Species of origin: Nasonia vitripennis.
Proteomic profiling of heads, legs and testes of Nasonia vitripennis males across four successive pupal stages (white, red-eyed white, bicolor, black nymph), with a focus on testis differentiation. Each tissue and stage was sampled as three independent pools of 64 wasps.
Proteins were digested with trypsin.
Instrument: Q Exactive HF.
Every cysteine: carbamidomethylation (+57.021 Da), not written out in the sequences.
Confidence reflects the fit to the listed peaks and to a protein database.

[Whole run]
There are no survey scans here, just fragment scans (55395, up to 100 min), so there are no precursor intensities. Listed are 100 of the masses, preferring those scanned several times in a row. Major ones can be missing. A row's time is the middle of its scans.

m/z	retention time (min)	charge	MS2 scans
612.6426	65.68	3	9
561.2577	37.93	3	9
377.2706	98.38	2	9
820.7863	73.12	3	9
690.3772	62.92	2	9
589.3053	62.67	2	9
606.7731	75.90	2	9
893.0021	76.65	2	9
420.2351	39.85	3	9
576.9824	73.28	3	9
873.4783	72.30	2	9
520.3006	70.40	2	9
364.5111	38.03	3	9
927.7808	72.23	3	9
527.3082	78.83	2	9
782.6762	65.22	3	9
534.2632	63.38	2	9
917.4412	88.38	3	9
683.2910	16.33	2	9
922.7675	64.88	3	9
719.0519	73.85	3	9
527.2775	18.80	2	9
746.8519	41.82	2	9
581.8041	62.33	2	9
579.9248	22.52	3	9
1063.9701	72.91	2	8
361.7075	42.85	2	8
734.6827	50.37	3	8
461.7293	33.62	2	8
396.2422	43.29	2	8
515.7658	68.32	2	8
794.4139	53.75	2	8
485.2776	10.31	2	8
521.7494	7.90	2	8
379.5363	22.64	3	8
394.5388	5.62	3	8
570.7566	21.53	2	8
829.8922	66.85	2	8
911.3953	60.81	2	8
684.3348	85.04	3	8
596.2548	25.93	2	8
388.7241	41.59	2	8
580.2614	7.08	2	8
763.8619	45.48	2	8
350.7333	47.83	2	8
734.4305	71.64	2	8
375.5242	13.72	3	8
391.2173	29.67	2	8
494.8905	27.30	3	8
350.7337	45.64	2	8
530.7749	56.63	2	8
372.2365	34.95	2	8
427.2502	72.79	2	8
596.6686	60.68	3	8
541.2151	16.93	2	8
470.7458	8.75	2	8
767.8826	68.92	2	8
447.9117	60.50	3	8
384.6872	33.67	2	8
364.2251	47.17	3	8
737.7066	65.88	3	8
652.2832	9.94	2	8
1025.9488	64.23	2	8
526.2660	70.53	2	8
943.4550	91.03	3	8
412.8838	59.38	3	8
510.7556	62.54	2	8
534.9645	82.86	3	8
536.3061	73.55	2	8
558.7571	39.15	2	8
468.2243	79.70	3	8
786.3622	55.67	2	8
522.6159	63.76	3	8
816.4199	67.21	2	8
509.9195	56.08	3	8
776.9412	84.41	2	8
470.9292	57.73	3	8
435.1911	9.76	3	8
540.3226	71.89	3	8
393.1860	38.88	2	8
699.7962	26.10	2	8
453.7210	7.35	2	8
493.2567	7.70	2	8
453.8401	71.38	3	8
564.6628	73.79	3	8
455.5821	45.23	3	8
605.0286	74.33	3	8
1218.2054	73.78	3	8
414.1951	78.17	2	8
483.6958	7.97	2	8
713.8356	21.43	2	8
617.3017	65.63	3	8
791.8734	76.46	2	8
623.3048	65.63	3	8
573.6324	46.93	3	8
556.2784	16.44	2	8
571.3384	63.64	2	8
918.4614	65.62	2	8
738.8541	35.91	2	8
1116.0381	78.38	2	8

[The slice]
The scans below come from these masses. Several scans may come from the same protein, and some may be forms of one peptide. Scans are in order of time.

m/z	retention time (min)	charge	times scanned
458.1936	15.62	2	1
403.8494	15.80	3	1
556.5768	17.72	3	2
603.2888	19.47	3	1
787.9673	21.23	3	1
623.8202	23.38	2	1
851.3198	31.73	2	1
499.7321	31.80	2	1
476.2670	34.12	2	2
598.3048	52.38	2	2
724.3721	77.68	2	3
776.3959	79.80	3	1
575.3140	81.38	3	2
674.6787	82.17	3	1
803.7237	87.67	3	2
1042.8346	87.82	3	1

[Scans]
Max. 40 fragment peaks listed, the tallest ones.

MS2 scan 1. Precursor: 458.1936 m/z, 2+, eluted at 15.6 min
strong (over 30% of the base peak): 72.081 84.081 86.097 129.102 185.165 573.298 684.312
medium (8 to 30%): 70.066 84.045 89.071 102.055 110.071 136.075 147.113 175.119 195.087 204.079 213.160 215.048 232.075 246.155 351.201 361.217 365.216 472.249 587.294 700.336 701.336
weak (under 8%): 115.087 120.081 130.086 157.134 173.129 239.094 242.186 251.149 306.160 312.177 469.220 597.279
Fragment assignments: 175.119 is y1+ +R; 306.160 is y2+ +M; 469.220 is y3+ +Y; 597.279 is y4+ +Q; 684.312 is y5+ +S; 232.075 is b2+ +AC; 204.079 is a2+; 84.045 is immonium Q-NH3; 136.075 is immonium Y
Proposed peptide: ACSQYMR
P(correct): 90%
From: PABS domain-containing protein (A0A7M7T745)

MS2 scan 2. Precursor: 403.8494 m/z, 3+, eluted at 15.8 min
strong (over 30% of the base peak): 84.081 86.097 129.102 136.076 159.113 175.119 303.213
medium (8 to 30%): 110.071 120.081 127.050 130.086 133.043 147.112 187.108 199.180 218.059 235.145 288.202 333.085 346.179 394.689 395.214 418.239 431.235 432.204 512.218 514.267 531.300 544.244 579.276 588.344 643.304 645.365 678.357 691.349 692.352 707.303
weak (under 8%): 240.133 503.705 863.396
Fragment assignments: 175.119 is y1+ +R; 303.213 is y2+ +K; 418.239 is y3+ +D; 691.349 is y5+ +CL; 346.179 is y5++; 863.396 is y7+ +GD; 432.204 is y7++; 512.218 is y8++ +C; 187.108 is b2+ +SV; 394.689 is y6-H2O++; 503.705 is y8-NH3++; 159.113 is a2+; 218.059 is int CG; 333.085 is int CGD; 84.081 is immonium K-NH3; 86.097 is immonium L/I; 133.043 is immonium C(cam)
Proposed peptide: SVCGDCLDKR
P(correct): 99%
From: PABS domain-containing protein (A0A7M7T745)

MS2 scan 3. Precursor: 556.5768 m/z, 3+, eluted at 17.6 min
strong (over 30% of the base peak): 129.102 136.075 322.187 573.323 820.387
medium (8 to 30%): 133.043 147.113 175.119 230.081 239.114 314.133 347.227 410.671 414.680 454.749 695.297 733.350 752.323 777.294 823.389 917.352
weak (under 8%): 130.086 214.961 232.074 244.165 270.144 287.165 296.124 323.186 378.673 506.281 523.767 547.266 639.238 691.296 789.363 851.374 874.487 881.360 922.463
Fragment assignments: 147.113 is y1+ +K; 347.227 is y3+ +SL; 573.323 is y5+ +PE; 287.165 is y5++; 733.350 is y6+ +C; 820.387 is y7+ +S; 777.294 is b7+; 129.102 is y1-H2O+; 130.086 is y1-NH3+; 917.352 is b9-H2O+; 239.114 is int TH; 296.124 is int PES-H2O; 314.133 is int PES; 133.043 is immonium C(cam); 136.075 is immonium Y
Proposed peptide: YM[+15.9949]THGNGASCPESLK
P(correct): 90%
From: PABS domain-containing protein (A0A7M7T745)
Probable second peptide in the scan: STVKEEDFR [z=2] - 175.119 is y1+; 322.187 is y2+; 695.297 is y5+; 789.363 is b7+; 823.389 is y6+; 922.463 is y7+

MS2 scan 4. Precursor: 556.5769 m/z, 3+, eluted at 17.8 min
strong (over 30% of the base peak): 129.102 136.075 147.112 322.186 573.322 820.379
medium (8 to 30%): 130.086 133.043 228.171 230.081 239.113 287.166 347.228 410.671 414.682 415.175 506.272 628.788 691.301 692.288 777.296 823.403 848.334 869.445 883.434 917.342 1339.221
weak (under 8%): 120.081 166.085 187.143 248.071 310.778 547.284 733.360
The same precursor as scan 3 and at about the same time. The peaks in common include that scan's b7+, y1+, y3+, y5+, y5++, y6+ and y7+.
Fragment assignments: 147.112 is y1+ +K; 347.228 is y3+ +SL; 573.322 is y5+ +PE; 287.166 is y5++; 733.360 is y6+ +C; 820.379 is y7+ +S; 628.788 is y12++; 777.296 is b7+; 848.334 is b8+ +A; 129.102 is y1-H2O+; 130.086 is y1-NH3+; 917.342 is b9-H2O+; 239.113 is int TH; 248.071 is int SC; 133.043 is immonium C(cam); 136.075 is immonium Y
Proposed peptide: YM[+15.9949]THGNGASCPESLK
P(correct): 99%
From: PABS domain-containing protein (A0A7M7T745)

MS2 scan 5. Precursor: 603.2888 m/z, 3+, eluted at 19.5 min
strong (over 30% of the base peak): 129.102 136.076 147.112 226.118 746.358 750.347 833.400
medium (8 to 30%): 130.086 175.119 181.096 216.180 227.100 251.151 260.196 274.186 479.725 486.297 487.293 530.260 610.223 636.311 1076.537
Fragment assignments: 175.119 is y1+ +R; 746.358 is y6+; 833.400 is y7+ +S; 251.151 is b2+ +HI; 226.118 is b4++ +EA; 636.311 is b6+ +AN; 750.347 is b7+ +N; 479.725 is b9-NH3++
Proposed peptide: HIEAANNPQSPNCVTR
P(correct): 90%
From: Importin N-terminal domain-containing protein (A0A7M7Q0L3)

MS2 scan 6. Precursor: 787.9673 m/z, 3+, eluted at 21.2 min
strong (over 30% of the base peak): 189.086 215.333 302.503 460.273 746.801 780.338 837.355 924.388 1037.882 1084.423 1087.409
Fragment assignments: 460.273 is y4+; 780.338 is y6+ +CC; 837.355 is y7+ +G; 924.388 is y8+ +S; 1084.423 is y9+ +C; 1087.409 is y18++; 189.086 is b2+ +TS
Proposed peptide: TSTECVHSSECCSGCCIEAK
P(correct): 90%
From: Uncharacterized protein (A0A7M7GF89)

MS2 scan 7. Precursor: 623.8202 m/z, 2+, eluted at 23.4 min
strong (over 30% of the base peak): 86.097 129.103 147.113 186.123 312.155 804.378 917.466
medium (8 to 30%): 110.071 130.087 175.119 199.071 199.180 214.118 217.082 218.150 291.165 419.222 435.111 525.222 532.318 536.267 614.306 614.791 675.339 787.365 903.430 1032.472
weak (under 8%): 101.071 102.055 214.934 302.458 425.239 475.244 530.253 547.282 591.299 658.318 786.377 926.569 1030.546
Fragment assignments: 147.113 is y1+ +K; 291.165 is y3+ +SG; 419.222 is y4+ +Q; 547.282 is y5+ +Q; 675.339 is y6+ +Q; 804.378 is y7+ +E; 917.466 is y8+ +I; 1030.546 is y9+ +I; 217.082 is b2+ +ES; 129.103 is y1-H2O+; 130.087 is y1-NH3+; 186.123 is y2-H2O+; 530.253 is y5-NH3+; 658.318 is y6-NH3+; 786.377 is y7-H2O+; 787.365 is y7-NH3+; 199.071 is b2-H2O+; 312.155 is b3-H2O+; 425.239 is b4-H2O+; 102.055 is a1+; 86.097 is immonium L/I; 101.071 is immonium Q
Proposed peptide: ESIIEQQQSGK
P(correct): 99%
From: Importin N-terminal domain-containing protein (A0A7M7Q0L3)

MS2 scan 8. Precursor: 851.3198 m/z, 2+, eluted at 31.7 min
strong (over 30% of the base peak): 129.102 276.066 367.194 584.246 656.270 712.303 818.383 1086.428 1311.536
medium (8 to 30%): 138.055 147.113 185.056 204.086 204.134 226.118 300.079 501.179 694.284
Fragment assignments: 147.113 is y1+ +K; 204.134 is y2+ +G; 367.194 is y3+ +Y; 584.246 is y5+ +GC; 712.303 is y6+ +Q; 1086.428 is y9+ +CDV; 1311.536 is y11+ +PQ; 656.270 is y11++; 276.066 is b2+ +DC; 129.102 is y1-H2O+; 226.118 is int PQ
Proposed peptide: DCDPQCDVQGCYGK
P(correct): 99%
From: furin (A0A7M7Q0U1)

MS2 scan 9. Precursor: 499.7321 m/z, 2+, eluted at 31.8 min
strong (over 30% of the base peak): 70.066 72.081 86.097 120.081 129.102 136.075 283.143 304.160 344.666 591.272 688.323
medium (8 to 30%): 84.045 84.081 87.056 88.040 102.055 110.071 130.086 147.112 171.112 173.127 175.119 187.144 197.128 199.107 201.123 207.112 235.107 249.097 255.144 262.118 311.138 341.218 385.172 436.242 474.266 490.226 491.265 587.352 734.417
Fragment assignments: 175.119 is y1+ +R; 304.160 is y2+ +E; 490.226 is y4+ +AD; 591.272 is y5+ +T; 688.323 is y6+ +P; 344.666 is y6++; 311.138 is b2+ +YF; 283.143 is a2+; 171.112 is int PT-CO; 199.107 is int PT; 385.172 is int PTAD; 70.066 is immonium P; 84.045 is immonium E-H2O; 88.040 is immonium D; 102.055 is immonium E; 120.081 is immonium F; 136.075 is immonium Y
Proposed peptide: YFPTADER
P(correct): 99%
From: PABS domain-containing protein (A0A7M7T745)

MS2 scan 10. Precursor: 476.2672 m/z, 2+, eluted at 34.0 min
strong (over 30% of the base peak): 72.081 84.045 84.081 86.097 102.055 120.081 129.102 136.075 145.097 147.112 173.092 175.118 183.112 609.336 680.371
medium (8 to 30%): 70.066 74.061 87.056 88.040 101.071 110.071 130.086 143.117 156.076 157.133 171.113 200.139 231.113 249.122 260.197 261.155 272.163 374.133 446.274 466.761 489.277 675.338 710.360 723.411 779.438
Fragment assignments: 175.118 is y1+ +R; 446.274 is y4+ +AIS; 609.336 is y5+ +Y; 680.371 is y6+ +A; 779.438 is y7+ +V; 173.092 is b2+ +TA; 272.163 is b3+ +V; 74.061 is a1+; 145.097 is a2+; 143.117 is int AV-CO; 171.113 is int AV; 72.081 is immonium V; 86.097 is immonium L/I; 136.075 is immonium Y
Proposed peptide: TAVAYAISR
P(correct): 99%
From: Importin N-terminal domain-containing protein (A0A7M7Q0L3)

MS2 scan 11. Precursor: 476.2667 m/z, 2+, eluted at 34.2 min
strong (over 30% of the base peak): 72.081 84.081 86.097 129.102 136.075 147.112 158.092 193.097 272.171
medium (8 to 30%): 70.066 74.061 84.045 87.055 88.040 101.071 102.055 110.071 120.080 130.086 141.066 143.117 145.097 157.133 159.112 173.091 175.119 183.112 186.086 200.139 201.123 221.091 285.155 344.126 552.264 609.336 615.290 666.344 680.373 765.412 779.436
The same precursor as scan 10 and at about the same time. Recurring here: scan 10's b2+, y1+, y5+, y6+ and y7+.
Fragment assignments: 175.119 is y1+ +R; 609.336 is y5+; 680.373 is y6+ +A; 779.436 is y7+ +V; 173.091 is b2+ +TA; 158.092 is y1-NH3+; 74.061 is a1+; 145.097 is a2+; 72.081 is immonium V; 86.097 is immonium L/I; 136.075 is immonium Y
Proposed peptide: TAVAYAISR
P(correct): 99%
From: Importin N-terminal domain-containing protein (A0A7M7Q0L3)

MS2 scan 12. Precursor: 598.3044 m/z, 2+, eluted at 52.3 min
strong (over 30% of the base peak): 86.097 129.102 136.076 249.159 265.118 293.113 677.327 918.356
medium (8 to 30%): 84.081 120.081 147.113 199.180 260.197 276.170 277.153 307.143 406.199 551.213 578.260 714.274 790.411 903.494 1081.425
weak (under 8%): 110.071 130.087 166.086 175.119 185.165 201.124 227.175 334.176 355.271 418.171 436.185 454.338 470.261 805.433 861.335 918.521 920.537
Fragment assignments: 147.113 is y1+ +K; 578.260 is y5+; 677.327 is y6+ +V; 903.494 is y8+ +II; 293.113 is b2+ +YE; 406.199 is b3+ +I; 129.102 is y1-H2O+; 130.087 is y1-NH3+; 265.118 is a2+; 199.180 is int II-CO; 227.175 is int II; 84.081 is immonium K-NH3; 86.097 is immonium L/I; 136.076 is immonium Y
Proposed peptide: YEIIVGDCVK
P(correct): 99%
From: PABS domain-containing protein (A0A7M7T745)
Probable second peptide in the scan: IYGFYDECK [z=2] - 277.153 is b2+; 307.143 is y2+; 334.176 is b3+; 436.185 is y3+; 551.213 is y4+; 714.274 is y5+; 1081.425 is y8+

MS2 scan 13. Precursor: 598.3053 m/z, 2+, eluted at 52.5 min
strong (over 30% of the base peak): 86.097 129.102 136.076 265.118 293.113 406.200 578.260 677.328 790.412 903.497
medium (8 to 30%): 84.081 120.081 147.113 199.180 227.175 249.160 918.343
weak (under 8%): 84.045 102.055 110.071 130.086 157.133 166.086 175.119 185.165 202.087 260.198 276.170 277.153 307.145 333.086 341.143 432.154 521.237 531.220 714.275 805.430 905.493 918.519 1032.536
Same precursor as scan 12 and at about the same time. Shared peaks include that scan's b2+, b3+, y1+, y5+, y6+ and y8+.
Fragment assignments: 147.113 is y1+ +K; 521.237 is y4+ +DCV; 578.260 is y5+ +G; 677.328 is y6+ +V; 903.497 is y8+ +II; 1032.536 is y9+ +E; 293.113 is b2+ +YE; 406.200 is b3+ +I; 129.102 is y1-H2O+; 130.086 is y1-NH3+; 265.118 is a2+; 199.180 is int II-CO; 227.175 is int II; 333.086 is int GDC; 432.154 is int VGDC; 84.045 is immonium E-H2O; 84.081 is immonium K-NH3; 86.097 is immonium L/I; 102.055 is immonium E; 136.076 is immonium Y
Proposed peptide: YEIIVGDCVK
P(correct): 99%
From: PABS domain-containing protein (A0A7M7T745)

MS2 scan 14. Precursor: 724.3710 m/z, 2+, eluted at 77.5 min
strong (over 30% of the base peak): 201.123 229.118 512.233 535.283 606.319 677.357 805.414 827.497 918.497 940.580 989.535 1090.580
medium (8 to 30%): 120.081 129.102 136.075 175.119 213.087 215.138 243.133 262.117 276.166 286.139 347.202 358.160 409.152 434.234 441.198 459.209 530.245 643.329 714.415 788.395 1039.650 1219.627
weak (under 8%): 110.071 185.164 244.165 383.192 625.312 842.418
Fragment assignments: 175.119 is y1+ +R; 276.166 is y2+ +T; 347.202 is y3+ +A; 434.234 is y4+ +S; 535.283 is y5+ +T; 606.319 is y6+ +A; 677.357 is y7+ +A; 805.414 is y8+ +Q; 918.497 is y9+ +L; 989.535 is y10+ +A; 1090.580 is y11+ +T; 1219.627 is y12+ +E; 229.118 is b2+ +DL; 358.160 is b3+ +E; 459.209 is b4+ +T; 530.245 is b5+ +A; 643.329 is b6+ +L; 842.418 is b8+ +QA; 788.395 is y8-NH3+; 441.198 is b4-H2O+; 512.233 is b5-H2O+; 625.312 is b6-H2O+; 201.123 is a2+; 215.138 is int LE-CO; 243.133 is int LE
Proposed peptide: DLETALQAATSATR
P(correct): 99%
From: PABS domain-containing protein (A0A7M7T745)

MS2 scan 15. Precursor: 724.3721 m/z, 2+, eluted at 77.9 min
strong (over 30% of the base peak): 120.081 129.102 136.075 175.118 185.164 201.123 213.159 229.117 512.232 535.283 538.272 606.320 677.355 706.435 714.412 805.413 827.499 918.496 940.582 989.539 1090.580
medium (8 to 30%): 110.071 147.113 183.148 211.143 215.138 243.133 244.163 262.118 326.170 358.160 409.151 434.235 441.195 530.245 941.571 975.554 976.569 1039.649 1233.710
The same precursor as scan 14 and at about the same time. Shared peaks include scan 14's y4+, y5+, y6+, y7+, y8+, y9+, y10+ and y11+.
Fragment assignments: 175.118 is y1+ +R; 434.235 is y4+ +SAT; 535.283 is y5+ +T; 606.320 is y6+ +A; 677.355 is y7+ +A; 805.413 is y8+ +Q; 918.496 is y9+ +L; 989.539 is y10+ +A; 1090.580 is y11+ +T; 229.117 is b2+ +DL; 358.160 is b3+ +E; 530.245 is b5+ +TA; 441.195 is b4-H2O+; 512.232 is b5-H2O+; 201.123 is a2+; 215.138 is int LE-CO; 243.133 is int LE
Proposed peptide: DLETALQAATSATR
P(correct): 99%
From: PABS domain-containing protein (A0A7M7T745)

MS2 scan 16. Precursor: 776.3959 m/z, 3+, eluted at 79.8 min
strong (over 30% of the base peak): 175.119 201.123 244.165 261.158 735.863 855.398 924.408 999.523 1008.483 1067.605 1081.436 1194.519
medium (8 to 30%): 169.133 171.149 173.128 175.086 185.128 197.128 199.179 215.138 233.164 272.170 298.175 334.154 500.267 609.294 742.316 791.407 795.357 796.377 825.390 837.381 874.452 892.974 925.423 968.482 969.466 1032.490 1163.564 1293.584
Fragment assignments: 175.119 is y1+ +R; 742.316 is y5+; 855.398 is y6+ +L; 968.482 is y7+ +I; 796.377 is b7+; 1163.564 is b11+; 791.407 is y6-CH4SO+; 837.381 is y6-H2O+; 201.123 is a2+
Proposed peptide: DLTDTHLPNVGPVILQEM[+15.9949]YR
P(correct): 90%
From: Importin N-terminal domain-containing protein (A0A7M7Q0L3)

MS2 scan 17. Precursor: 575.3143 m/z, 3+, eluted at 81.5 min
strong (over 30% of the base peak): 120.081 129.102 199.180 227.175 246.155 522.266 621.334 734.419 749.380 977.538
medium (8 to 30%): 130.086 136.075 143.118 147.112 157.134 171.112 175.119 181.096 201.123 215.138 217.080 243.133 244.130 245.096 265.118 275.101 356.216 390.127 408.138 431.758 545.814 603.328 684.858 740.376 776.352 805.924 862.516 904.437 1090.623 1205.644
Fragment assignments: 175.119 is y1+ +R; 246.155 is y2+ +A; 522.266 is y4+ +FE; 621.334 is y5+ +V; 734.419 is y6+ +L; 862.516 is y7+ +K; 431.758 is y7++; 977.538 is y8+ +D; 1090.623 is y9+ +I; 545.814 is y9++; 1205.644 is y10+ +D; 603.328 is y10++; 684.858 is y11++ +Y; 749.380 is y12++ +E; 805.924 is y13++ +L; 227.175 is b2+ +LL; 356.216 is b3+ +E; 740.376 is y12-H2O++; 199.180 is a2+; 215.138 is int LE-CO; 243.133 is int LE; 244.130 is int DK; 390.127 is int EYD-H2O; 408.138 is int EYD; 120.081 is immonium F; 136.075 is immonium Y
Proposed peptide: LLEYDIDKLVFEAR
P(correct): 99%
From: PABS domain-containing protein (A0A7M7T745)

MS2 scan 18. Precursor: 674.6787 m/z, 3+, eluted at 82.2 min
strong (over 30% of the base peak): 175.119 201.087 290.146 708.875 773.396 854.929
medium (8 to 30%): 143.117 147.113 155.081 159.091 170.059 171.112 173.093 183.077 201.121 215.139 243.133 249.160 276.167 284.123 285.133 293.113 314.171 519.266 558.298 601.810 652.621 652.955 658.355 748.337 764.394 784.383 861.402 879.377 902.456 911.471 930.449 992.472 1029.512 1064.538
Fragment assignments: 175.119 is y1+ +R; 290.146 is y2+ +D; 558.298 is y10++; 601.810 is y11++ +S; 658.355 is y12++ +L; 708.875 is y13++ +T; 773.396 is y14++ +E; 854.929 is y15++ +Y; 911.471 is y16++ +L; 201.087 is b2+ +EA; 314.171 is b3+ +L; 764.394 is y14-H2O++; 183.077 is b2-H2O+; 173.093 is a2+; 143.117 is int GI-CO; 171.112 is int GI; 201.121 is int LS; 215.139 is int TL; 293.113 is int YE
Proposed peptide: EALYETLSGILAAERDDR
P(correct): 99%
From: Importin N-terminal domain-containing protein (A0A7M7Q0L3)

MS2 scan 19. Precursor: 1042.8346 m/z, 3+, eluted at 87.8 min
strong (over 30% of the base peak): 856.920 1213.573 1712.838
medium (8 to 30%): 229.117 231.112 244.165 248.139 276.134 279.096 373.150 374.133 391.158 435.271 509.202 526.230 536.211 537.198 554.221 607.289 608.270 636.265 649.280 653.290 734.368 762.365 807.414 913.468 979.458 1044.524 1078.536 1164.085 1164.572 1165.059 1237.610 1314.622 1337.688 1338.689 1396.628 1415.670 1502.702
Fragment assignments: 435.271 is y3+ +FIR; 807.414 is y6+ +AWD; 979.458 is y8+ +GD; 1213.573 is y10+ +PH; 607.289 is y10++; 1314.622 is y11+ +T; 1415.670 is y12+ +T; 1502.702 is y13+ +S; 1712.838 is y15+ +PI; 856.920 is y15++; 913.468 is y16++ +I; 1164.085 is y21++; 1237.610 is y22++ +F; 276.134 is b2+ +QF; 391.158 is b3+ +D; 554.221 is b4+ +Y; 653.290 is b5+ +V; 373.150 is b3-H2O+; 374.133 is b3-NH3+; 536.211 is b4-H2O+; 537.198 is b4-NH3+; 636.265 is b5-NH3+; 1396.628 is b12-H2O+; 248.139 is a2+; 526.230 is a4+; 229.117 is int DL; 279.096 is int DY
Proposed peptide: QFDYVFGDLTDIPISTTPHGDAWDFIR
P(correct): 99%
From: PABS domain-containing protein (A0A7M7T745)

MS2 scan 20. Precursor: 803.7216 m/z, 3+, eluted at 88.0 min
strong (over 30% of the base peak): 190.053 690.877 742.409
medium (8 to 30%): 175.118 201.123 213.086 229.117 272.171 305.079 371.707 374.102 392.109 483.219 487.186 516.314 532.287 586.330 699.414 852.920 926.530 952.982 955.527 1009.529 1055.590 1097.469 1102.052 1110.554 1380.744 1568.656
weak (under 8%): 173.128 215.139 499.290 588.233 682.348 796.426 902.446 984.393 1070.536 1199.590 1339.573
Fragment assignments: none
Proposed peptide: no confident match

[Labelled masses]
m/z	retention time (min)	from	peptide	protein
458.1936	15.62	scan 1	ACSQYMR	PABS domain-containing protein (A0A7M7T745)
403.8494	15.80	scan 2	SVCGDCLDKR	PABS domain-containing protein (A0A7M7T745)
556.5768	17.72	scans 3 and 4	YM[+15.9949]THGNGASCPESLK	PABS domain-containing protein (A0A7M7T745)
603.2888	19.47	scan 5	HIEAANNPQSPNCVTR	Importin N-terminal domain-containing protein (A0A7M7Q0L3)
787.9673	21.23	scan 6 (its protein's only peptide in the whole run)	TSTECVHSSECCSGCCIEAK	Uncharacterized protein (A0A7M7GF89) (rests on one peptide)
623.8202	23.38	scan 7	ESIIEQQQSGK	Importin N-terminal domain-containing protein (A0A7M7Q0L3)
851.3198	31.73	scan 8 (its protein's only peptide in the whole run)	DCDPQCDVQGCYGK	furin (A0A7M7Q0U1) (rests on one peptide)
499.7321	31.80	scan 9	YFPTADER	PABS domain-containing protein (A0A7M7T745)
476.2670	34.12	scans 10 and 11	TAVAYAISR	Importin N-terminal domain-containing protein (A0A7M7Q0L3)
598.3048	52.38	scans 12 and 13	YEIIVGDCVK	PABS domain-containing protein (A0A7M7T745)
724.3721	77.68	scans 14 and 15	DLETALQAATSATR	PABS domain-containing protein (A0A7M7T745)
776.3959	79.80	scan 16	DLTDTHLPNVGPVILQEM[+15.9949]YR	Importin N-terminal domain-containing protein (A0A7M7Q0L3)
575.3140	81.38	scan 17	LLEYDIDKLVFEAR	PABS domain-containing protein (A0A7M7T745)
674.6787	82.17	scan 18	EALYETLSGILAAERDDR	Importin N-terminal domain-containing protein (A0A7M7Q0L3)
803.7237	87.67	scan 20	unlabelled	-
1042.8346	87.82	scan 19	QFDYVFGDLTDIPISTTPHGDAWDFIR	PABS domain-containing protein (A0A7M7T745)

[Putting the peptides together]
- Scans 1, 2, 3, 4, 9, 12, 13, 14, 15, 17 and 19: 8 peptides of PABS domain-containing protein (A0A7M7T745). These scans cover residues 105-118, 134-155, 239-255, 260-269, 280-306 and 322-336 of its 373 residues.
- Scans 5, 7, 10, 11, 16 and 18: 5 peptides of Importin N-terminal domain-containing protein (A0A7M7Q0L3). These scans cover residues 12-29, 115-123, 165-184, 418-433 and 454-464 of its 1029 residues.